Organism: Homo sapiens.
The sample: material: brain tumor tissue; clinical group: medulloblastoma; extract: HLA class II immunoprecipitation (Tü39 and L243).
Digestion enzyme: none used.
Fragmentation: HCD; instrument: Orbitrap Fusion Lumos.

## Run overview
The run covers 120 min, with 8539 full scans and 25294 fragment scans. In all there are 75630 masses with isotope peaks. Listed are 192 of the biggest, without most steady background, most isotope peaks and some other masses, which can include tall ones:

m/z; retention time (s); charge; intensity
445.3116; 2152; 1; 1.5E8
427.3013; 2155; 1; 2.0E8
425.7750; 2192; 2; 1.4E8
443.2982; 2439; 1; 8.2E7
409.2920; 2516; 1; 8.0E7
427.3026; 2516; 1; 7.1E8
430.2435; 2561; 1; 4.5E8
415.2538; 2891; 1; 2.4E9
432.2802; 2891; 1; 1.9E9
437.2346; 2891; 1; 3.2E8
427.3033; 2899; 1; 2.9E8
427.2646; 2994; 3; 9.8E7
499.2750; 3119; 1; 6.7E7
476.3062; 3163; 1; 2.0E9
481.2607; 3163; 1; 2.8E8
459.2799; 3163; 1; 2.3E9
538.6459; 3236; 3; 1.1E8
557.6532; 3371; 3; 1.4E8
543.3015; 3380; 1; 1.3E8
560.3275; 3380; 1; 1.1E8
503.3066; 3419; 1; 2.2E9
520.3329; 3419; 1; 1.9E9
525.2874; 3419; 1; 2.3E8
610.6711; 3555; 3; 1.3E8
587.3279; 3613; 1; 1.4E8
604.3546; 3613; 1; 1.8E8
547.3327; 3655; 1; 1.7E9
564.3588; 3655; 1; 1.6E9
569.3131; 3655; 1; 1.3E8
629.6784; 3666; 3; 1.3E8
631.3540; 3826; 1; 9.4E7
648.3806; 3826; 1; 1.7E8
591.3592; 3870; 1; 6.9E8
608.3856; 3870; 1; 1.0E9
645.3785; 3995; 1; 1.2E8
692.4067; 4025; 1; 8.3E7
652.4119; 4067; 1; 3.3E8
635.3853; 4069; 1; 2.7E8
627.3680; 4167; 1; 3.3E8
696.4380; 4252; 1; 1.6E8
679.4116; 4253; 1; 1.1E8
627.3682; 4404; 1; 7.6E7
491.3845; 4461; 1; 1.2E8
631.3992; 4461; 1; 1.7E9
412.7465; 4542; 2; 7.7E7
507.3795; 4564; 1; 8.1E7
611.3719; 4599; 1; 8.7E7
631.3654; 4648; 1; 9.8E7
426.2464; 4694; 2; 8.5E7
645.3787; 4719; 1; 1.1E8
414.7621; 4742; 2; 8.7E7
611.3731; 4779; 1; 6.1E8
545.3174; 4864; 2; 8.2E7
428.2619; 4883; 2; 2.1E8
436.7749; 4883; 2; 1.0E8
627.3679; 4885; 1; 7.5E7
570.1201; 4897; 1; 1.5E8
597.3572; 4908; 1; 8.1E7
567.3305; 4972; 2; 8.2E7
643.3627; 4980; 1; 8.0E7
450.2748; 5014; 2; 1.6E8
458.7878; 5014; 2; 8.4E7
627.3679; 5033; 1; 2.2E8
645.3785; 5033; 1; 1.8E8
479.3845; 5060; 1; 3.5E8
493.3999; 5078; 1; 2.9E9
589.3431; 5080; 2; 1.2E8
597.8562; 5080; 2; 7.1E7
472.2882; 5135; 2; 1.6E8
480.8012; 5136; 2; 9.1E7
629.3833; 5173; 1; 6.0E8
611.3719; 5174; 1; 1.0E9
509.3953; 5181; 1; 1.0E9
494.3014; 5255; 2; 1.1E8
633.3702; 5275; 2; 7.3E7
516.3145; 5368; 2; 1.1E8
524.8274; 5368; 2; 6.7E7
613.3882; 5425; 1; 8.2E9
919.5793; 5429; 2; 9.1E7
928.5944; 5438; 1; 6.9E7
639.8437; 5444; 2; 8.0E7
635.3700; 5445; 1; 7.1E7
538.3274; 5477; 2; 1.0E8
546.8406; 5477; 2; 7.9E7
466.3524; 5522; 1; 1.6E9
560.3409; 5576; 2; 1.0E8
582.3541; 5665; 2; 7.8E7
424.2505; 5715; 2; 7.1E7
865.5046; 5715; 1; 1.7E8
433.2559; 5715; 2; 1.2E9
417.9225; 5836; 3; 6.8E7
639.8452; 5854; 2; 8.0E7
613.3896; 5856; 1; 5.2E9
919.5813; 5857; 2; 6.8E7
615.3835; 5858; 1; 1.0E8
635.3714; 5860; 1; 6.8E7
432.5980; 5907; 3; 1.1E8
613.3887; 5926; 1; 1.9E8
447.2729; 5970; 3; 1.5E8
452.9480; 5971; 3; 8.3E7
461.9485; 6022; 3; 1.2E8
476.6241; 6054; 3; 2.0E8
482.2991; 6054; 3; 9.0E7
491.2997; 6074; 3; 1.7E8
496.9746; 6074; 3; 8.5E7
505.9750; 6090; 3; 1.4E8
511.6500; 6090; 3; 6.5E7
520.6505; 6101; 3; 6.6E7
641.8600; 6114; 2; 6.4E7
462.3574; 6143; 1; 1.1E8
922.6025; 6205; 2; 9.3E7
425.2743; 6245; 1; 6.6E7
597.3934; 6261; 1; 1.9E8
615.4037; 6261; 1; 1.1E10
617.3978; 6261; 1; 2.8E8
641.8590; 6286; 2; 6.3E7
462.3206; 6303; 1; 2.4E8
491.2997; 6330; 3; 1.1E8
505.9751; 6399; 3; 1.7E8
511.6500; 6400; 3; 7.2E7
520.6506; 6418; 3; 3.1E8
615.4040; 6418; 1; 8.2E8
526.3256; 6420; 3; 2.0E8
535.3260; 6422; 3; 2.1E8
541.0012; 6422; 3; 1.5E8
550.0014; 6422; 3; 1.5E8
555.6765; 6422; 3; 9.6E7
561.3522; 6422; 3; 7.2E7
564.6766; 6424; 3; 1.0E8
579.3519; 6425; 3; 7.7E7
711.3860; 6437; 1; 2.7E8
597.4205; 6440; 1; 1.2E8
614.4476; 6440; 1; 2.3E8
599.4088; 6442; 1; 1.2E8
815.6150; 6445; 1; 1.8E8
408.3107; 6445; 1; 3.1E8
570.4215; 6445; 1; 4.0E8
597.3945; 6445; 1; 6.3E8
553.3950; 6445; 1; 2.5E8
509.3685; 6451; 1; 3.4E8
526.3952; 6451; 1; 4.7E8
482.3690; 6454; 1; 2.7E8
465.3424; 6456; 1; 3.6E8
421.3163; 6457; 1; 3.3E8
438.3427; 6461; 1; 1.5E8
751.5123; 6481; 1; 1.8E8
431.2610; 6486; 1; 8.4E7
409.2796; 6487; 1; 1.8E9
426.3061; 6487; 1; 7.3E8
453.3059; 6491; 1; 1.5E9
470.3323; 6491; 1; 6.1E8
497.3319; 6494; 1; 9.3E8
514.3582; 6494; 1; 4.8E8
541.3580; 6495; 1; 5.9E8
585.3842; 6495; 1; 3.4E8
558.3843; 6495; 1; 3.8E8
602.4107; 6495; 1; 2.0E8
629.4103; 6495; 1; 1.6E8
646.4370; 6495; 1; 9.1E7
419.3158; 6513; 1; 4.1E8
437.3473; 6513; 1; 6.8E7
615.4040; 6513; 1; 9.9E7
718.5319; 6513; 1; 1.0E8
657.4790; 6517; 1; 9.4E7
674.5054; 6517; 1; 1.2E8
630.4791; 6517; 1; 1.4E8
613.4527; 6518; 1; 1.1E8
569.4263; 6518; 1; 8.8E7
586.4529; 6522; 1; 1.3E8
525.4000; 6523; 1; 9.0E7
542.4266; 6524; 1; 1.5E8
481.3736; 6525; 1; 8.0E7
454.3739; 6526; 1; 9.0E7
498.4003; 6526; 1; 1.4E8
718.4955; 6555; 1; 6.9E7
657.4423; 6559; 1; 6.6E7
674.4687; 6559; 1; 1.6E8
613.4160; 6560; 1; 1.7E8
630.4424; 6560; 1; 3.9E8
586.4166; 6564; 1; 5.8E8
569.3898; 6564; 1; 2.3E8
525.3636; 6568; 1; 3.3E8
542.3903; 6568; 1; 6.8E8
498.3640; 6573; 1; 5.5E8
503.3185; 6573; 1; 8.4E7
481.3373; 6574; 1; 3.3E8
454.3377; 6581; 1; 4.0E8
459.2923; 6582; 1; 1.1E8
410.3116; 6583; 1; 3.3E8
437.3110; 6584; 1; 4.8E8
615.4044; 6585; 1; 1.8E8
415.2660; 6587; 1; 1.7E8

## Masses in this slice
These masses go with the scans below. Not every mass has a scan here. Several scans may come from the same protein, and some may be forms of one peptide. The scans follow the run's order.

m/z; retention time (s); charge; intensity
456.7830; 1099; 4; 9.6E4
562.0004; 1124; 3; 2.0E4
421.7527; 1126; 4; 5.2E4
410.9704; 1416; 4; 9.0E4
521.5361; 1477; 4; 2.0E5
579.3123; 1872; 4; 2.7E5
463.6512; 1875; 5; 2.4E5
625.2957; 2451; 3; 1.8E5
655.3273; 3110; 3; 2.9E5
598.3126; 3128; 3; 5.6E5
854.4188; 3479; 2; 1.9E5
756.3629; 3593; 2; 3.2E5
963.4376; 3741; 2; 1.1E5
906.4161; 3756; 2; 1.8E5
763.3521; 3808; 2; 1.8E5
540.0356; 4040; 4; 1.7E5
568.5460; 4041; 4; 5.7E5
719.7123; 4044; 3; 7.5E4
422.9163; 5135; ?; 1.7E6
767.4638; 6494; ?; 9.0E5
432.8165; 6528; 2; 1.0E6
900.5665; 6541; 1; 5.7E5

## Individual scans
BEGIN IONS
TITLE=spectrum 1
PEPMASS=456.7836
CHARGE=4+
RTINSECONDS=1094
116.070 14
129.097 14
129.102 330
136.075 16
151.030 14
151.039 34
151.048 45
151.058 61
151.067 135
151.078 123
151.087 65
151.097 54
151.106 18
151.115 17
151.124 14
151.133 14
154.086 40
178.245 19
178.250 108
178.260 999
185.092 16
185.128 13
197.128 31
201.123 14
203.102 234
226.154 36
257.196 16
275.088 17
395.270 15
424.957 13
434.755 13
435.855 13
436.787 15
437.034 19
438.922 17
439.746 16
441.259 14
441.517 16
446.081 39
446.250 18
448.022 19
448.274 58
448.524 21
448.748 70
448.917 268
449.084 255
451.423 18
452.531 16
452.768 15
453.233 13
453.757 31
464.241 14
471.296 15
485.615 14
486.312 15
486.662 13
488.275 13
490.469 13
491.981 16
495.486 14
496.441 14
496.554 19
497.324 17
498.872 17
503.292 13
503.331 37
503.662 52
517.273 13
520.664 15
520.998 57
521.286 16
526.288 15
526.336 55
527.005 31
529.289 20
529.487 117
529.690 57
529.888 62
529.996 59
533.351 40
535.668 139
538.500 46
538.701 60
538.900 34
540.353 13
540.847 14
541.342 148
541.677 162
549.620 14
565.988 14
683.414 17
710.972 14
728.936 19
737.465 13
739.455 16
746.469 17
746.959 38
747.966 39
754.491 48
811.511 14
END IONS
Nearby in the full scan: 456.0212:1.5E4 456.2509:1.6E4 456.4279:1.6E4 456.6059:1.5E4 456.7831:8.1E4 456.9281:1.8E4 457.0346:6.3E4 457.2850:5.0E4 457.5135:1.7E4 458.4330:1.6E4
Shortlist:
1) KKKIYKYKKVLSNPS (0.90)
Source protein: C-Maf-inducing protein (CMIP, Q8IY22)
Fragment assignments: 129.102 is b2^2+, 203.102 is y2, 541.677 is b13^3+ M+1, 541.342 is b13^3+, 503.662 is b12^3+ M+1, 754.491 is b12^2+, 503.331 is b12^3+, 136.075 is immonium Y, 185.092 is y2-H2O, 452.531 is prec-NH3^4+, 257.196 is b2, 395.270 is b6^2+, 710.972 is b11^2+, 540.847 is b8^2+, 811.511 is b13^2+

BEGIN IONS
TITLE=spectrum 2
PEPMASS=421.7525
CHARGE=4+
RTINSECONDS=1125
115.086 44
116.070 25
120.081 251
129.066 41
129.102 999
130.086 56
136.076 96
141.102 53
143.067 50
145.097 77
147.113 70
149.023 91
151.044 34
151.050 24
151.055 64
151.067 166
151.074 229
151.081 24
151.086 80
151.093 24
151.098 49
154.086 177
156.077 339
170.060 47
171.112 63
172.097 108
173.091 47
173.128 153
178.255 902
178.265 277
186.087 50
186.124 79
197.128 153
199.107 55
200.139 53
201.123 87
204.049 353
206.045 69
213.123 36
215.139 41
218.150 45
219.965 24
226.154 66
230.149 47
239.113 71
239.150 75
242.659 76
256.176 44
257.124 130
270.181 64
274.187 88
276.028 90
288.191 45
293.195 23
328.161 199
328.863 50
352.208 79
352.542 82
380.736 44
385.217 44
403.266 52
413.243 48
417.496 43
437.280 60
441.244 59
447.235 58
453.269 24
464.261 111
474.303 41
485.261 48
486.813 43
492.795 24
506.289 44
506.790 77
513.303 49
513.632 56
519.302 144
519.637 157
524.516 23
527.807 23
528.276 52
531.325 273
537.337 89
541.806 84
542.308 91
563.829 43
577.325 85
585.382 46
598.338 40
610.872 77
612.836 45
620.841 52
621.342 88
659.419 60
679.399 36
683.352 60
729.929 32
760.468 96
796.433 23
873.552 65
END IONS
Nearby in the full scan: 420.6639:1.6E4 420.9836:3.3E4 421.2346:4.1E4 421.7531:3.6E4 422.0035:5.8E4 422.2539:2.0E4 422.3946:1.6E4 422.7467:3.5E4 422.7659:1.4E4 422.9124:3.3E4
Shortlist:
1) KPTHFTVLTKGAGKAK (0.99)
Source protein: Filamin-C (FLNC, Q14315)
Fragment assignments: 129.102 is y1-H2O, 531.325 is y6, 120.081 is immonium F, 519.637 is y15^3+ M+1, 519.302 is y15^3+, 464.261 is b4, 760.468 is y8, 537.337 is y11^2+, 201.123 is y2-NH3, 610.872 is y12^2+, 147.113 is y1, 226.154 is b2, 873.552 is y9, 437.280 is y9^2+, 659.419 is y7, 683.352 is int. PTHFTV, 447.235 is b4-NH3, 130.086 is y1-NH3, 200.139 is y2-H2O, 403.266 is y4, 186.087 is int. GAG, 513.303 is b15^3+, 218.150 is y2, 380.736 is y8^2+, 486.813 is y10^2+, 417.496 is prec-NH3^4+, 474.303 is y5, 679.399 is y13^2+, 729.929 is y14^2+, 453.269 is y13^3+

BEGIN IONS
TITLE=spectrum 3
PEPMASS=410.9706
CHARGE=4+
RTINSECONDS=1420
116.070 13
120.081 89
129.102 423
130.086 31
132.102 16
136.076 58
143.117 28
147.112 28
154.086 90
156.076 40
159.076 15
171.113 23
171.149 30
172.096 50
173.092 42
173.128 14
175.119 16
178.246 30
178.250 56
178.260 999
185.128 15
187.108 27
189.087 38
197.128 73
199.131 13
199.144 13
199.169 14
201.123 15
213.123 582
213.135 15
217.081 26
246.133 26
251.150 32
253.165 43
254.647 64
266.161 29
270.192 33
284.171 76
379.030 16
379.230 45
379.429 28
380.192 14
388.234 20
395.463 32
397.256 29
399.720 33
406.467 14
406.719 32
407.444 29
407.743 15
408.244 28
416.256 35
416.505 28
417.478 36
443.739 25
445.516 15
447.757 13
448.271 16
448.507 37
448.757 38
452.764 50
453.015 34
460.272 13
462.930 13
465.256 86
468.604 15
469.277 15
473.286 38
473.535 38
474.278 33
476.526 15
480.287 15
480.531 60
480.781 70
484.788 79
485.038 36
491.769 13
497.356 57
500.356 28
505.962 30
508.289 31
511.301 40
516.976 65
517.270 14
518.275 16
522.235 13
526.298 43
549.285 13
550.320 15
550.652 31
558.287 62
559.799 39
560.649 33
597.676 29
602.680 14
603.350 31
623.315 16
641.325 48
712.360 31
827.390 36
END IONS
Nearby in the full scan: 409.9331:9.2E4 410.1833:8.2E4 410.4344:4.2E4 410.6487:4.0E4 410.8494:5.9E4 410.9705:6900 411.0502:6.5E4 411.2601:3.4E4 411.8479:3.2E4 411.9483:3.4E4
Shortlist:
1) IRVKTSEDADELHK (0.99)
Source protein: Nuclear pore complex protein Nup50 (NUP50, Q9UKX7)
Fragment assignments: 129.102 is y1-H2O, 465.256 is b8^2+, 284.171 is y2, 254.647 is y4-H2O^2+, 558.287 is b10^2+, 497.356 is b4, 641.325 is y5, 526.298 is y4, 253.165 is b2-NH3, 827.390 is y7, 270.192 is b2, 130.086 is y1-NH3, 712.360 is y6, 508.289 is y4-H2O, 266.161 is y2-H2O, 397.256 is y3, 147.112 is y1, 623.315 is y5-H2O, 407.743 is b7^2+, 406.467 is prec-H2O^4+, 199.131 is y3^2+, 549.285 is b10-H2O^2+, 522.235 is y9^2+, 491.769 is b9-H2O^2+

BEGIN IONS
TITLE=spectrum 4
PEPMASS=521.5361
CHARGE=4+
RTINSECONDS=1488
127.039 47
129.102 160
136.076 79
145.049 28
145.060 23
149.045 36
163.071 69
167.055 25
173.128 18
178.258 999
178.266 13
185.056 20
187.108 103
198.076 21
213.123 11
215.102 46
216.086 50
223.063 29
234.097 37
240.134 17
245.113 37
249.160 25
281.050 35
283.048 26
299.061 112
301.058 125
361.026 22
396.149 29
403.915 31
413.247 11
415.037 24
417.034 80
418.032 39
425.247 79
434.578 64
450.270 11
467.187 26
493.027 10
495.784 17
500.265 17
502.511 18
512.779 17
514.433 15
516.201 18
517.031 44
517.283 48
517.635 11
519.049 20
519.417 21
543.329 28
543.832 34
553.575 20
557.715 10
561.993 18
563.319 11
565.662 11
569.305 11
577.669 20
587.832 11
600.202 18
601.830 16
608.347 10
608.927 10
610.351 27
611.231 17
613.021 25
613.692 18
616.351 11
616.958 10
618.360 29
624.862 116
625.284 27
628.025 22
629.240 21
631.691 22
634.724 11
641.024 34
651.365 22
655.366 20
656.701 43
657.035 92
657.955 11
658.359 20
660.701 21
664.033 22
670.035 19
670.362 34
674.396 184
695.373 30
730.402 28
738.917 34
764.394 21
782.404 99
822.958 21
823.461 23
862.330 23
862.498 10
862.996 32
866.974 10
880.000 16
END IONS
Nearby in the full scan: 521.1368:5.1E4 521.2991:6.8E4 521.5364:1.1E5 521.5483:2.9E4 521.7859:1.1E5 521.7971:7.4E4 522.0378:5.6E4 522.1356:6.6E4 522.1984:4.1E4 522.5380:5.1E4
Shortlist:
1) DDLKQKKKM(ox)AVSAKLYGSG (0.90)
Source protein: Cytosol aminopeptidase (LAP3, P28838)
Fragment assignments: 782.404 is y8, 657.035 is y18^3+ M+1, 136.076 is immonium Y, 163.071 is y2, 434.578 is b11^3+, 517.283 is prec-NH3^4+, 517.031 is prec-H2O^4+, 656.701 is y18^3+, 641.024 is b17^3+, 695.373 is y7, 618.360 is y17^3+, 730.402 is b13^2+, 145.060 is y2-H2O, 651.365 is b11^2+, 764.394 is y8-H2O, 670.035 is b18^3+, 601.830 is b10^2+

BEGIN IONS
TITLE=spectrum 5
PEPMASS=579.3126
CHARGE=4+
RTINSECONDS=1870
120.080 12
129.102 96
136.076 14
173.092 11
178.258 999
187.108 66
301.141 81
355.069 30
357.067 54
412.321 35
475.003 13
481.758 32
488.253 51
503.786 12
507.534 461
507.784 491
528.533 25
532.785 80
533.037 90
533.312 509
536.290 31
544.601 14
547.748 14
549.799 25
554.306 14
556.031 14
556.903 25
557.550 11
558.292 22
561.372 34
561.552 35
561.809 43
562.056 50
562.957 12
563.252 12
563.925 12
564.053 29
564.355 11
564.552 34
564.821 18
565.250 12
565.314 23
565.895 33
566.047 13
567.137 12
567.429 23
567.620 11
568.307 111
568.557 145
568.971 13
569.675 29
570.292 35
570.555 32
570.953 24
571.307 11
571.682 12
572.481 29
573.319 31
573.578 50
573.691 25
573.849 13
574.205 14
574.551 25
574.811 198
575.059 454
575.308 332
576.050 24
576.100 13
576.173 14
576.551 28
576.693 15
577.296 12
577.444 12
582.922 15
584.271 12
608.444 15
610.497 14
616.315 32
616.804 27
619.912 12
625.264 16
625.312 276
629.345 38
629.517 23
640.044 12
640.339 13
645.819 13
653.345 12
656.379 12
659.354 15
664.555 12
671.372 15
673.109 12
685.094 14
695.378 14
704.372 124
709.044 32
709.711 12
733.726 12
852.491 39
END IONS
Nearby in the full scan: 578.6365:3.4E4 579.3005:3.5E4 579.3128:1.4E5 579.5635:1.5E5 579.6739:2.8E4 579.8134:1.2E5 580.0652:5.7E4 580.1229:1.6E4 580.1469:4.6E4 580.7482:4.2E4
Shortlist:
1) TADHRFLRHDGRLVARPEPA (0.90)
Source protein: Fascin (FSCN1, Q16658)
Fragment assignments: 533.312 is y10^2+, 507.784 is y17^4+ M+1, 507.534 is y17^4+, 575.059 is prec-NH3^4+, 575.308 is prec-NH3^4+ M+1, 625.312 is b10^2+, 574.811 is prec-H2O^4+, 187.108 is y2, 488.253 is b12^3+, 852.491 is y8, 536.290 is y18^4+, 616.804 is b10-NH3^2+, 659.354 is y12^2+, 640.339 is y6, 120.080 is immonium F, 173.092 is b2

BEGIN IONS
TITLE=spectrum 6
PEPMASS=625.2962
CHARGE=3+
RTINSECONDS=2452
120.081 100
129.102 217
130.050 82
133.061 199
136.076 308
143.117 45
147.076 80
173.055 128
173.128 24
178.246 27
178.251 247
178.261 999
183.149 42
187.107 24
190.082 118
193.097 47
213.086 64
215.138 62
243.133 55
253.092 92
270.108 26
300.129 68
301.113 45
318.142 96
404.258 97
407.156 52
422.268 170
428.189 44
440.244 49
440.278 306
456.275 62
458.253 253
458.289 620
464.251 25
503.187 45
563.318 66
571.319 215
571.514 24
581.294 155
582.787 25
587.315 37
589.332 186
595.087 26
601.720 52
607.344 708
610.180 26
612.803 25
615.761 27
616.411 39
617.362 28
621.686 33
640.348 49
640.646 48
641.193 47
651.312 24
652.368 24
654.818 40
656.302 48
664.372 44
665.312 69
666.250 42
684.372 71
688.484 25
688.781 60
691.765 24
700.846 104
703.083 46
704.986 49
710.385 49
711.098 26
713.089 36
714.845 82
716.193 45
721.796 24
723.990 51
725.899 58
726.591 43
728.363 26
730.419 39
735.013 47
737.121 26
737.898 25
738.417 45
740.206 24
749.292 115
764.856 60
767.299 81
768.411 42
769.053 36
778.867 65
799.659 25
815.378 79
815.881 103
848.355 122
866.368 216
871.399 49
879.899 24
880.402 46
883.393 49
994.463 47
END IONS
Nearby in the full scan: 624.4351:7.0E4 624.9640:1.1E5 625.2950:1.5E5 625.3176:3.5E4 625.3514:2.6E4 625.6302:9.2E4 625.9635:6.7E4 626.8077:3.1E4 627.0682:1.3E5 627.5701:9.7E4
Shortlist:
1) HDYSYTVKYTAVQQGN (0.99)
Source protein: Filamin-C (FLNC, Q14315)
Fragment assignments: 136.076 is immonium Y, 866.368 is b7, 133.061 is y1, 173.055 is y2-NH3, 848.355 is b7-H2O, 190.082 is y2, 749.292 is b6-H2O, 318.142 is y3, 253.092 is b2, 714.845 is b12^2+, 767.299 is b6, 665.312 is b11^2+, 300.129 is y3-H2O, 778.867 is b13^2+, 656.302 is b11-H2O^2+, 994.463 is b8, 503.187 is b4, 301.113 is y3-NH3, 428.189 is y4-H2O, 666.250 is b5, 464.251 is int. KYTA

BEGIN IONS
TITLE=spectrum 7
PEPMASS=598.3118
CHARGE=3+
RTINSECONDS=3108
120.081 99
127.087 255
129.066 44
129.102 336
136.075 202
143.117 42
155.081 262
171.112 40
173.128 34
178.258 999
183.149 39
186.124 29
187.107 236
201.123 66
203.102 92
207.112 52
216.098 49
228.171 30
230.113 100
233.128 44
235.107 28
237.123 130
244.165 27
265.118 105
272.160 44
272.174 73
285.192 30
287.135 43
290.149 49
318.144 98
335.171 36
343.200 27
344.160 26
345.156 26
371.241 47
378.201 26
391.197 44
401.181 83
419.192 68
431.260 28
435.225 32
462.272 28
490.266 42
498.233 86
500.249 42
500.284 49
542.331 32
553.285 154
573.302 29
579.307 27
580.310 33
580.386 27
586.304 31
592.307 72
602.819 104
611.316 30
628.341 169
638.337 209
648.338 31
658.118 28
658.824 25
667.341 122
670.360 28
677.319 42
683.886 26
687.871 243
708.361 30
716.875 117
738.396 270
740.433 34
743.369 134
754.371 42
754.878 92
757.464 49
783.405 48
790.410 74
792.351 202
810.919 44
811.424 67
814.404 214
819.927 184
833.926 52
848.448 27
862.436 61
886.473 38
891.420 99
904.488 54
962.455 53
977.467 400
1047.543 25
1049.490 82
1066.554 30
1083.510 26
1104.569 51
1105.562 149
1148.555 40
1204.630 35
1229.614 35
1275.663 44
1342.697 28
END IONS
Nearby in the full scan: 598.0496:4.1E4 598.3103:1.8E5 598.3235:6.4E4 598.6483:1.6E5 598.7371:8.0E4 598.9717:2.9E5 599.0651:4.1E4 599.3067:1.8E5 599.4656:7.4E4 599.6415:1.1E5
Shortlist:
1) GPYTVAVKYADQEVPR (0.99)
Source protein: Filamin-C (FLNC, Q14315)
Fragment assignments: 977.467 is y8, 738.396 is y13^2+, 155.081 is b2, 127.087 is a2, 687.871 is y12^2+, 814.404 is y7, 638.337 is y11^2+, 136.075 is immonium Y, 819.927 is y14^2+, 628.341 is y5, 553.285 is y9^2+, 1105.562 is y9, 743.369 is y6, 237.123 is int. YT-CO, 265.118 is int. YT, 602.819 is y10^2+, 318.144 is b3, 401.181 is b4-H2O, 272.174 is y2, 592.307 is prec-H2O^3+, 419.192 is b4, 811.424 is y14-H2O^2+ M+1, 201.123 is int. TV, 207.112 is int. YA-CO, 290.149 is a3, 500.284 is y4, 371.241 is y3, 1275.663 is y11, 391.197 is a4, 810.919 is y14-H2O^2+, 272.160 is int. TVA, 143.117 is int. VA-CO, 500.249 is b5-H2O, 490.266 is b9^2+, 171.112 is int. VA, 1148.555 is b11-NH3, 1204.630 is y10, 173.128 is int. TV-CO, 435.225 is int. YTVA, 611.316 is y5-NH3, 228.171 is int. VK, 186.124 is y3^2+, 462.272 is int. AVKY, 670.360 is b7-H2O, 235.107 is int. YA, 579.307 is y15^3+
Probable second peptide in the scan: AGSFVGKVSAVDKDFGPN/3 at m/z 598.97, with 129.066 is b2, 216.098 is b3, 230.113 is y2, 287.135 is y3, 792.351 is y7, 891.420 is y8, 904.488 is b10, 962.455 is y9, 1049.490 is y10

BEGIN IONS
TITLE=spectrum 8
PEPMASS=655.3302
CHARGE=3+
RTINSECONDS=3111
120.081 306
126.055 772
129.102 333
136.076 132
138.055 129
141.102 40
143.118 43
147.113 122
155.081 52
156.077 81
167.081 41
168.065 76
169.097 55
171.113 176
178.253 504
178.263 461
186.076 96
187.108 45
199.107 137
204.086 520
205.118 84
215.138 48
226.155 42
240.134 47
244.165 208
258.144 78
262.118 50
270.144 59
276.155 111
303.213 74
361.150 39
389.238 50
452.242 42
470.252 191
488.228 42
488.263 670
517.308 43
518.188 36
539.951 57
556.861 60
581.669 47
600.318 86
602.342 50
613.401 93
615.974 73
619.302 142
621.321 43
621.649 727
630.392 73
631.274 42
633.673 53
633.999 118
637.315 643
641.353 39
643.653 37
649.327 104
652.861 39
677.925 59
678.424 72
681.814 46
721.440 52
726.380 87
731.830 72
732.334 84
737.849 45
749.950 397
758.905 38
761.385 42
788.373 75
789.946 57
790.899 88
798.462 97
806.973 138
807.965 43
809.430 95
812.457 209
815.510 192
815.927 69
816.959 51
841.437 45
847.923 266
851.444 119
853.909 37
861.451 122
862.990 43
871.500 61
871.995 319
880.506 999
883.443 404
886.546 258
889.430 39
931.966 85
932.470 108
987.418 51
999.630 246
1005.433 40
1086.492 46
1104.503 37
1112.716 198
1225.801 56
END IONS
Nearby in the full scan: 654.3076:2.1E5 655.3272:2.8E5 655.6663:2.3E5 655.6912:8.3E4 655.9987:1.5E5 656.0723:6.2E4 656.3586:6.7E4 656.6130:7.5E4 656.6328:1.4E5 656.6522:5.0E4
Shortlist:
1) TPANEM(ox)TPTRFAEIIEK (0.99)
Source protein: Cytosol aminopeptidase (LAP3, P28838)
Fragment assignments: 621.649 is y16^3+, 883.443 is y15^2+, 129.102 is y1-H2O, 120.081 is immonium F, 847.923 is y14^2+, 171.113 is a2, 199.107 is b2, 147.113 is y1, 851.444 is y15-CH4SO^2+, 633.999 is prec-CH4SO^3+, 276.155 is y2, 932.470 is y16^2+ M+1, 649.327 is prec-H2O^3+, 790.899 is y13^2+, 726.380 is y12^2+, 931.966 is y16^2+, 732.334 is b13^2+ M+1, 258.144 is y2-H2O, 788.373 is b14^2+, 731.830 is b13^2+, 815.927 is y14-CH4SO^2+, 270.144 is b3, 602.342 is y10^2+, 389.238 is y3, 652.861 is y11^2+, 758.905 is y13-CH4SO^2+

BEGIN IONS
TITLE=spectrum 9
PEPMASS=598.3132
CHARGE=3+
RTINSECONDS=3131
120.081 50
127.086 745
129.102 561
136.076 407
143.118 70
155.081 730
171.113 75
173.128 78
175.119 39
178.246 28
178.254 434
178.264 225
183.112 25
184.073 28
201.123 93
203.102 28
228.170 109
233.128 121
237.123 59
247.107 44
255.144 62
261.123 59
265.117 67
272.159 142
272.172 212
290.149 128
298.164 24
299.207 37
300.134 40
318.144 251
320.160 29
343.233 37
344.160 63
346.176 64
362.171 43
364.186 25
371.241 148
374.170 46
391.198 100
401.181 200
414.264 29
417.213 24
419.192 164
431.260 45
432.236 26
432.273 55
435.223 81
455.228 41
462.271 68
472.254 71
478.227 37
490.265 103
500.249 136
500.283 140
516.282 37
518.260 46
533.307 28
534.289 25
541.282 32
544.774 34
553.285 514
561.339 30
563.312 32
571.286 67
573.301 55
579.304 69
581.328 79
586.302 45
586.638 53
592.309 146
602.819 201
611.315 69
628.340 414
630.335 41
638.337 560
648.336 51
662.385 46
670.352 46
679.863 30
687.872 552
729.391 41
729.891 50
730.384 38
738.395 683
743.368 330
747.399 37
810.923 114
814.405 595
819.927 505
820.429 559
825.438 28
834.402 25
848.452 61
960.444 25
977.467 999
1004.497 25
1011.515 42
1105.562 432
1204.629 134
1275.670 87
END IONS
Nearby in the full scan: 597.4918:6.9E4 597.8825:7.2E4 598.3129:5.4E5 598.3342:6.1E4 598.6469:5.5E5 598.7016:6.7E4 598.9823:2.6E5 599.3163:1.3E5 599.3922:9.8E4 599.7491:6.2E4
Same precursor as scan 7 and at about the same time. The peaks in common include scan 7's y10, y10^2+, y11, y11^2+, y12^2+, y13^2+, y14^2+ and y15^3+.
Shortlist:
1) GPYTVAVKYADQEVPR (0.99)
Source protein: Filamin-C (FLNC, Q14315)
Fragment assignments: 977.467 is y8, 127.086 is a2, 155.081 is b2, 738.395 is y13^2+, 814.405 is y7, 638.337 is y11^2+, 820.429 is y14^2+ M+1, 687.872 is y12^2+, 553.285 is y9^2+, 819.927 is y14^2+, 1105.562 is y9, 628.340 is y5, 136.076 is immonium Y, 743.368 is y6, 318.144 is b3, 272.172 is y2, 602.819 is y10^2+, 401.181 is b4-H2O, 419.192 is b4, 371.241 is y3, 592.309 is prec-H2O^3+, 272.159 is int. TVA, 500.283 is y4, 500.249 is b5-H2O, 1204.629 is y10, 290.149 is a3, 233.128 is int. PY-CO, 810.923 is y14-H2O^2+, 228.170 is int. VK, 490.265 is b9^2+, 391.198 is a4, 201.123 is int. TV, 1275.670 is y11, 435.223 is int. YTVA, 173.128 is int. TV-CO, 171.113 is int. VA, 143.118 is int. VA-CO, 611.315 is y5-NH3, 579.304 is y15^3+, 462.271 is int. AVKY, 571.286 is b6-H2O, 265.117 is int. YT, 346.176 is int. YTV-H2O, 344.160 is int. PYT-H2O, 255.144 is y2-NH3, 237.123 is int. YT-CO, 261.123 is int. PY, 729.891 is y13-H2O^2+ M+1, 670.352 is b7-H2O, 518.260 is b5, 247.107 is int. YT-H2O, 362.171 is int. PYT, 729.391 is y13-H2O^2+, 300.134 is b3-H2O, 175.119 is y1, 478.227 is int. KYAD, 299.207 is int. AVK, 544.774 is y9-NH3^2+, 183.112 is int. TV-H2O, 960.444 is y8-NH3, 364.186 is int. YTV

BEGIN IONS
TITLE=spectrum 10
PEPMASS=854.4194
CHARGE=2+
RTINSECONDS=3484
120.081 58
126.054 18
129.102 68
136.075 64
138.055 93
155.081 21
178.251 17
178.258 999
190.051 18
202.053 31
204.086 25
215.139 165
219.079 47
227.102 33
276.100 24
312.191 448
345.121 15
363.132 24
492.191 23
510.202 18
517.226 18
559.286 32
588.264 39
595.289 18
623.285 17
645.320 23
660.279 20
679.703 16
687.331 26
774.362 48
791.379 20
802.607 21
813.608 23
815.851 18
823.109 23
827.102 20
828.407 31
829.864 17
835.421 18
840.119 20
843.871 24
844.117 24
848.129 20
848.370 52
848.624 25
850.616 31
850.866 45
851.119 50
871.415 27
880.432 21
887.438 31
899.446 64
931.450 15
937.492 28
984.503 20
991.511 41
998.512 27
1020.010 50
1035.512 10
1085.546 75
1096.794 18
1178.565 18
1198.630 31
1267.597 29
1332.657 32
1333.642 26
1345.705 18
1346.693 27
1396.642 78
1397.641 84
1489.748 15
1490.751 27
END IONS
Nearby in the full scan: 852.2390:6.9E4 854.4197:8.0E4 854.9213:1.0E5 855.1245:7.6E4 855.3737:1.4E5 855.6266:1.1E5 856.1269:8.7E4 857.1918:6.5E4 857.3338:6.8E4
Shortlist:
1) AM(ox)GSFLSVAKGSDEPPV (0.99)
Source protein: Cytosol aminopeptidase (LAP3, P28838)
Fragment assignments: 312.191 is y3, 215.139 is y2, 1397.641 is b14 M+1, 1396.642 is b14, 1085.546 is y11, 899.446 is y9, 120.081 is immonium F, 219.079 is b2, 559.286 is b6-CH4SO, 828.407 is y8, 1198.630 is y12, 1267.597 is b13, 998.512 is y10, 276.100 is b3, 363.132 is b4, 492.191 is b5-H2O, 155.081 is b2-CH4SO, 791.379 is b8-H2O, 595.289 is a6, 1345.705 is y13, 510.202 is b5, 623.285 is b6, 345.121 is b4-H2O, 1489.748 is y15

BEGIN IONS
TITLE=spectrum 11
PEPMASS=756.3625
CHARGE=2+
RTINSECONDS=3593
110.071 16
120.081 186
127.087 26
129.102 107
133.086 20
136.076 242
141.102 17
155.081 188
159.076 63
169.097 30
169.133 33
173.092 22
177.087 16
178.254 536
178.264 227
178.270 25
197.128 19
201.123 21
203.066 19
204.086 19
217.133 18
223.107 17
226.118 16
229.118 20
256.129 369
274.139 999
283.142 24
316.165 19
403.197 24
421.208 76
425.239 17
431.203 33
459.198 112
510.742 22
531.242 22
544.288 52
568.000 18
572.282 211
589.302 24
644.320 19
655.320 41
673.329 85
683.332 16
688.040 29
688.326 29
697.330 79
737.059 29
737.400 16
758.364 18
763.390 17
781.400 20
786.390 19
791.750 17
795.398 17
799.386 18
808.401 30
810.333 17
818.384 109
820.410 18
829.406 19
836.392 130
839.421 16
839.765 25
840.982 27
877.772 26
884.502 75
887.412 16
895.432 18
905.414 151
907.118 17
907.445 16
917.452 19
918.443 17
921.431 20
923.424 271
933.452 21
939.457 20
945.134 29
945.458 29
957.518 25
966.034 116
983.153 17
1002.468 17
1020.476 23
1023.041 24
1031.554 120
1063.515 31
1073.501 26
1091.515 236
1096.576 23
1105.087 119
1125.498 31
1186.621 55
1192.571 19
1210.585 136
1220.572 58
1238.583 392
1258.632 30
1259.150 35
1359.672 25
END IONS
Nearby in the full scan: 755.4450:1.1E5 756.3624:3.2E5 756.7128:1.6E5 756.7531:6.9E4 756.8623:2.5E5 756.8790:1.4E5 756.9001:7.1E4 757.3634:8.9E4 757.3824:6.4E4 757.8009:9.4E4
Shortlist:
1) GTYHITYSPAFPGT (0.99)
Source protein: Filamin-C (FLNC, Q14315)
Fragment assignments: 274.139 is y3, 1238.583 is b11, 256.129 is y3-H2O, 923.424 is b8, 136.076 is immonium Y, 1091.515 is b10, 572.282 is b5, 155.081 is int. PG, 120.081 is immonium F, 905.414 is b8-H2O, 1210.585 is a11, 836.392 is b7, 459.198 is b4, 818.384 is b7-H2O, 673.329 is b6, 421.208 is y4, 159.076 is b2, 1220.572 is b11-H2O, 544.288 is a5, 655.320 is b6-H2O, 431.203 is a4, 1063.515 is a10, 808.401 is a7, 169.097 is int. PA, 127.087 is int. PG-CO, 1073.501 is b10-H2O, 589.302 is y6, 403.197 is y4-H2O, 1020.476 is b9, 510.742 is b9^2+, 316.165 is int. PAF, 895.432 is a8, 1002.468 is b9-H2O, 141.102 is int. PA-CO, 177.087 is y2, 110.071 is immonium H

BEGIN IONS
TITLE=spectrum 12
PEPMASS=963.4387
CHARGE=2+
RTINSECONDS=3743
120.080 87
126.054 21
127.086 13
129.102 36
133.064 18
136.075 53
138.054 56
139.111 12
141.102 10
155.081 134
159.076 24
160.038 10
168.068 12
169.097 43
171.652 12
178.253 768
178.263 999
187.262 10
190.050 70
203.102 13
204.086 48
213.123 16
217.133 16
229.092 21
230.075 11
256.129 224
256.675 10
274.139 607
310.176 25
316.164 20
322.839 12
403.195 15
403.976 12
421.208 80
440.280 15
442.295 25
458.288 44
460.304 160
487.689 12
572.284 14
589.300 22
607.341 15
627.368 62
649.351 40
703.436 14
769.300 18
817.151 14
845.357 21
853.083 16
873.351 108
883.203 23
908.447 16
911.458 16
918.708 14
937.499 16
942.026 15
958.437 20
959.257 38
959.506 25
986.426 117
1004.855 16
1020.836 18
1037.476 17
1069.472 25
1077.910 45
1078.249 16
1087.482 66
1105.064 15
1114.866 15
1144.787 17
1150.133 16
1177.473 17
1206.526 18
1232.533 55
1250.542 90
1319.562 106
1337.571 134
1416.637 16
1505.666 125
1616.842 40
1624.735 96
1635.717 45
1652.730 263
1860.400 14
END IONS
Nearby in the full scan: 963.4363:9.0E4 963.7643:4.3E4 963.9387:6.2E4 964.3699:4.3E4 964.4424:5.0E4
Relative to scan 11, the neutral mass is about 414.15 Da heavier. Shared peaks include scan 11's y3, y4 and y6. Shifted by that mass: that scan's b4 to 873.351 (b8 here), b5 to 986.426 (b9 here), b6 to 1087.482 (b10 here), b7 to 1250.542 (b11 here), b8 to 1337.571 (b12 here).
Shortlist:
1) NNADGTYHITYSPAFPGT (0.90)
Source protein: Filamin-C (FLNC, Q14315)
Fragment assignments: 274.139 is y3, 1652.730 is b15, 256.129 is y3-H2O, 1337.571 is b12, 155.081 is int. PG, 1505.666 is b14, 986.426 is b9, 873.351 is b8, 1319.562 is b12-H2O, 1624.735 is a15, 1250.542 is b11, 120.080 is immonium F, 421.208 is y4, 1087.482 is b10, 1232.533 is b11-H2O, 136.075 is immonium Y, 1635.717 is b15-NH3, 169.097 is int. PA, 1069.472 is b10-H2O, 159.076 is y2-H2O, 589.300 is y6, 229.092 is b2, 845.357 is a8, 316.164 is int. PAF, 958.437 is a9, 1416.637 is b13-H2O, 403.195 is y4-H2O, 127.086 is int. PG-CO, 141.102 is int. PA-CO

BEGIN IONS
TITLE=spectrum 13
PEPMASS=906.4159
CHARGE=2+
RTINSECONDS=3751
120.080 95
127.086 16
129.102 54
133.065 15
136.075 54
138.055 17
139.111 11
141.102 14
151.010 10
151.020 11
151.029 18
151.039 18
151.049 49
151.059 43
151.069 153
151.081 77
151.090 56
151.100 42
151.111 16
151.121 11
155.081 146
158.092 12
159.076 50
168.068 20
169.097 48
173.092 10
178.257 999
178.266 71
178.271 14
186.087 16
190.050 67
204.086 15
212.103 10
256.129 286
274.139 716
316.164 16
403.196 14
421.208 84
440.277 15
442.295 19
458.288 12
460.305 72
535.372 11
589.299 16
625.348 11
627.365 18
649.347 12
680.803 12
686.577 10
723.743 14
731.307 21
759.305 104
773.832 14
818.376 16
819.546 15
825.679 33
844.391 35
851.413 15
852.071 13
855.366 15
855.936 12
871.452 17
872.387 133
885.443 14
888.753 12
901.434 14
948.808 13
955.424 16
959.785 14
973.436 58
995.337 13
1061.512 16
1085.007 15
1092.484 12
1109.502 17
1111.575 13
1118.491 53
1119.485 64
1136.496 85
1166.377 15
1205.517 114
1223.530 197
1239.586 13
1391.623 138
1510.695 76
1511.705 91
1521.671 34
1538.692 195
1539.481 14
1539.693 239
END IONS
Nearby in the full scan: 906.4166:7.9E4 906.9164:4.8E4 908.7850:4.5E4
Compared with scan 12, the neutral mass is about 114.05 Da lighter. The peaks in common include scan 12's y3, y4 and y6. Moved by the same mass: scan 12's b8 to 759.305 (b7 here), b9 to 872.387 (b8 here), b10 to 973.436 (b9 here), b11 to 1136.496 (b10 here), b12 to 1223.530 (b11 here).
Shortlist:
1) NADGTYHITYSPAFPGT (0.99)
Source protein: Filamin-C (FLNC, Q14315)
Fragment assignments: 274.139 is y3, 256.129 is y3-H2O, 1539.693 is b14 M+1, 1223.530 is b11, 1538.692 is b14, 155.081 is int. PG, 1391.623 is b13, 872.387 is b8, 1205.517 is b11-H2O, 759.305 is b7, 120.080 is immonium F, 1511.705 is y14, 1136.496 is b10, 421.208 is y4, 1510.695 is a14, 1119.485 is b10-NH3, 973.436 is b9, 136.075 is immonium Y, 1118.491 is b10-H2O, 159.076 is y2-H2O, 169.097 is int. PA, 844.391 is a8, 1521.671 is b14-NH3, 731.307 is a7, 818.376 is b15^2+, 316.164 is int. PAF, 186.087 is b2, 589.299 is y6, 127.086 is int. PG-CO, 955.424 is b9-H2O, 855.366 is b8-NH3, 403.196 is y4-H2O, 141.102 is int. PA-CO, 158.092 is a2

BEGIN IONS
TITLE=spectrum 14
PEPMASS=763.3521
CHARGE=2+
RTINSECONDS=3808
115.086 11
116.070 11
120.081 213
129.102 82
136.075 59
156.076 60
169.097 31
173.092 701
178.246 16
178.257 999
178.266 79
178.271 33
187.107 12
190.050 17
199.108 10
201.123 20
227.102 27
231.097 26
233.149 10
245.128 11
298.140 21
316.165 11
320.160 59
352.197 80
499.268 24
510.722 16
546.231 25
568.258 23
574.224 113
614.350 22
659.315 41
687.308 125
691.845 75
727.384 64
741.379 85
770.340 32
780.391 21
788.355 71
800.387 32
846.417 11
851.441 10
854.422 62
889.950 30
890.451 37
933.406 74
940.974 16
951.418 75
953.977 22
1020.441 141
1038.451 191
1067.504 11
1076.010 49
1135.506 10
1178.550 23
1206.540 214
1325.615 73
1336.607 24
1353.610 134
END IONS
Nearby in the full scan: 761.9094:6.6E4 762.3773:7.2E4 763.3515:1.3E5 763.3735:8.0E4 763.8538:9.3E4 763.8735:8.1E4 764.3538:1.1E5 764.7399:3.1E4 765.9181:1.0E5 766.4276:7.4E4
Shortlist:
1) DGTYHITYSPAFPG (0.99)
Source protein: Filamin-C (FLNC, Q14315)
Fragment assignments: 173.092 is y2, 1206.540 is b11, 120.081 is immonium F, 1038.451 is b9, 1020.441 is b9-H2O, 1353.610 is b12, 687.308 is b6, 574.224 is b5, 352.197 is int. HIT, 951.418 is b8, 933.406 is b8-H2O, 1325.615 is a12, 788.355 is b7, 320.160 is y3, 136.075 is immonium Y, 659.315 is a6, 770.340 is b7-H2O, 169.097 is int. PA, 546.231 is a5, 1178.550 is a11, 568.258 is b10^2+, 510.722 is b9-H2O^2+, 316.165 is int. PAF, 245.128 is int. FP, 1135.506 is b10

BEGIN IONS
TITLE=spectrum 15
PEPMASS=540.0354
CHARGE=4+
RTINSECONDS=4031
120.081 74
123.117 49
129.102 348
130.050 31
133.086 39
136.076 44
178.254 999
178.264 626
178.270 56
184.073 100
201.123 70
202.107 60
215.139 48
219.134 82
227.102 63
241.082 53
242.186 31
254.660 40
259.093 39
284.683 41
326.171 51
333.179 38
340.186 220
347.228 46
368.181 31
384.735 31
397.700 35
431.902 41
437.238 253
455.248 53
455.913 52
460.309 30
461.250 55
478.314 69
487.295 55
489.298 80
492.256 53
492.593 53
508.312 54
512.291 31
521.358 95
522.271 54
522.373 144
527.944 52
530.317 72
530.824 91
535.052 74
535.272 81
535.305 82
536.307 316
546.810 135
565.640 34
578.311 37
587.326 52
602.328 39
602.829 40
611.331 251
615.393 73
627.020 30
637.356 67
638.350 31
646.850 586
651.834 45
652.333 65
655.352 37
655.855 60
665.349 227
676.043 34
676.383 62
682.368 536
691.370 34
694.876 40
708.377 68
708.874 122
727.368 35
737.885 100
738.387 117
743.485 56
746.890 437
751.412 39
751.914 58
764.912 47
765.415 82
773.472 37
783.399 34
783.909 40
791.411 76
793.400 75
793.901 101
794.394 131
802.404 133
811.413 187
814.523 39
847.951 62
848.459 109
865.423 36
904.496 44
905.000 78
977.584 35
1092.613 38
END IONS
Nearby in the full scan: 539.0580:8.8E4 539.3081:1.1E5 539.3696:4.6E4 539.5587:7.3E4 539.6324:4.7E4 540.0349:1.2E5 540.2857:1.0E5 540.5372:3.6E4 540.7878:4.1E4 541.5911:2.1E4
Shortlist:
1) PELPVEEAAEDYAKKLRQA (0.99)
Source protein: 6-phosphogluconolactonase (PGLS, O95336)
Fragment assignments: 646.850 is y11^2+, 682.368 is y12^2+, 746.890 is y13^2+, 536.307 is b5, 437.238 is b4, 611.331 is y10^2+, 665.349 is b6, 340.186 is b3, 811.413 is y14^2+, 546.810 is y9^2+, 802.404 is y14-H2O^2+, 794.394 is b7, 738.387 is y13-H2O^2+ M+1, 737.885 is y13-H2O^2+, 489.298 is y8^2+, 615.393 is y5, 637.356 is a6, 227.102 is b2, 743.485 is y6, 487.295 is y4, 508.312 is a5, 241.082 is int. EE-H2O, 455.248 is y12^3+, 326.171 is int. PVE, 136.076 is immonium Y, 602.829 is y10-H2O^2+ M+1, 259.093 is int. EE, 814.523 is y7, 602.328 is y10-H2O^2+, 1092.613 is y9, 865.423 is b8, 977.584 is y8, 242.186 is int. KL

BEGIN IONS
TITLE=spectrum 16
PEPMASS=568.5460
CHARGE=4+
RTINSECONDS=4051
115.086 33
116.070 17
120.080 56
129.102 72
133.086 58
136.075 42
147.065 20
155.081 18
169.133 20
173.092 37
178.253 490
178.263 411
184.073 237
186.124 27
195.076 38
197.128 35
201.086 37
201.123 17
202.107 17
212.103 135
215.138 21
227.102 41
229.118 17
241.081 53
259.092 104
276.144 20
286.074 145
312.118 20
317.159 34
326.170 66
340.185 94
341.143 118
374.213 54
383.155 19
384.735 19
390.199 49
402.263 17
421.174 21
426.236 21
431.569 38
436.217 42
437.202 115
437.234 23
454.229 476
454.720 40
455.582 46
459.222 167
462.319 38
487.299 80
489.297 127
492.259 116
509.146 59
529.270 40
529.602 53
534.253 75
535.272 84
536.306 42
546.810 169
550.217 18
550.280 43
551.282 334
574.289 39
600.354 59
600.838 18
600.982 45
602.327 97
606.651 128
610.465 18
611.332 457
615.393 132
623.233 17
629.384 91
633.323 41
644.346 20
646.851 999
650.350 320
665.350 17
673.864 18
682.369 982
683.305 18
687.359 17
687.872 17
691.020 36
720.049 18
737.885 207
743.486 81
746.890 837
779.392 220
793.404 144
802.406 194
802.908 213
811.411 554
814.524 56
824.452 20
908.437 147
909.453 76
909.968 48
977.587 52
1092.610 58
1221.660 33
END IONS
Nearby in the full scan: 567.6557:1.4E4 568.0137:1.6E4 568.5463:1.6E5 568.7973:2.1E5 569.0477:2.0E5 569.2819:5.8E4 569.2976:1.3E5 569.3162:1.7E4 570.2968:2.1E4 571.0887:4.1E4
Compared with scan 15, this peptide measures about 114.04 Da heavier. Shared peaks include that scan's y8^2+, y9, y9^2+, y10^2+, y11^2+, y12^2+, y13^2+ and y14^2+. Moved by the same mass: that scan's b2 to 341.143 (b3 here), b3 to 454.229 (b4 here), b4 to 551.282 (b5 here), b5 to 650.350 (b6 here), b6 to 779.392 (b7 here).
Shortlist:
1) NPELPVEEAAEDYAKKLRQA (0.95)
Source protein: 6-phosphogluconolactonase (PGLS, O95336)
Fragment assignments: 646.851 is y11^2+, 682.369 is y12^2+, 746.890 is y13^2+, 811.411 is y14^2+, 454.229 is b4, 611.332 is y10^2+, 551.282 is b5, 650.350 is b6, 779.392 is b7, 802.908 is y14-H2O^2+ M+1, 737.885 is y13-H2O^2+, 802.406 is y14-H2O^2+, 546.810 is y9^2+, 908.437 is b8, 212.103 is b2, 615.393 is y5, 606.651 is y16^3+, 489.297 is y8^2+, 341.143 is b3, 437.202 is b4-NH3, 259.092 is int. EE, 602.327 is y10-H2O^2+, 340.185 is int. PEL, 743.486 is y6, 487.299 is y4, 534.253 is b5-NH3, 326.170 is int. PVE, 1092.610 is y9, 814.524 is y7, 374.213 is y3, 241.081 is int. EE-H2O, 977.587 is y8, 436.217 is b4-H2O, 536.306 is int. PELPV, 136.075 is immonium Y, 227.102 is int. PE, 633.323 is b17^3+, 195.076 is b2-NH3, 431.569 is y11^3+, 201.086 is y2-NH3, 197.128 is int. PV, 1221.660 is y10, 426.236 is a4, 169.133 is int. PV-CO, 644.346 is y17^3+, 687.359 is y18^3+, 229.118 is int. VE, 201.123 is int. VE-CO, 665.350 is int. PELPVE

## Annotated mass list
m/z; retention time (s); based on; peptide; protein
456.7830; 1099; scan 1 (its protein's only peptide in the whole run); KKKIYKYKKVLSNPS; CMIP (rests on one peptide)
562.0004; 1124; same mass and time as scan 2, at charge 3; KPTHFTVLTKGAGKAK; FLNC
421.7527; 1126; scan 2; KPTHFTVLTKGAGKAK; FLNC
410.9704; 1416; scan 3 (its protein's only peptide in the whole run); IRVKTSEDADELHK; NUP50 (rests on one peptide)
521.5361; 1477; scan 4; DDLKQKKKM(ox)AVSAKLYGSG; LAP3
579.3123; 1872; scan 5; TADHRFLRHDGRLVARPEPA; FSCN1
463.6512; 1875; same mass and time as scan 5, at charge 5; TADHRFLRHDGRLVARPEPA; FSCN1
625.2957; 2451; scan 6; HDYSYTVKYTAVQQGN; FLNC
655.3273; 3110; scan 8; TPANEM(ox)TPTRFAEIIEK; LAP3
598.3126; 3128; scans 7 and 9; GPYTVAVKYADQEVPR; FLNC
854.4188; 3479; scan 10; AM(ox)GSFLSVAKGSDEPPV; LAP3
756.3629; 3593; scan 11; GTYHITYSPAFPGT; FLNC
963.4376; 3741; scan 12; NNADGTYHITYSPAFPGT; FLNC
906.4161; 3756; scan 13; NADGTYHITYSPAFPGT; FLNC
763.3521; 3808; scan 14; DGTYHITYSPAFPG; FLNC
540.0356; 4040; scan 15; PELPVEEAAEDYAKKLRQA; PGLS
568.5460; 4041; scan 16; NPELPVEEAAEDYAKKLRQA; PGLS
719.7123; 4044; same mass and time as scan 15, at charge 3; PELPVEEAAEDYAKKLRQA; PGLS
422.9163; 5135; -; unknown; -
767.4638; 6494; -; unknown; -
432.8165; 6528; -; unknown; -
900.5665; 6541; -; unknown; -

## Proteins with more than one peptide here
- Scans 2, 6, 7, 9, 11, 12, 13 and 14: 7 peptides of Filamin-C (FLNC, Q14315). These scans cover residues 886-901, 924-939, 1206-1223 and 1511-1526 of its 2725 residues.
- Scans 4, 8 and 10: 3 peptides of Cytosol aminopeptidase (LAP3, P28838). These scans cover residues 163-181, 205-221 and 244-260 of its 519 residues.
- Scans 15 and 16: 2 peptides of 6-phosphogluconolactonase (PGLS, O95336). These scans cover residues 114-133 of its 258 residues.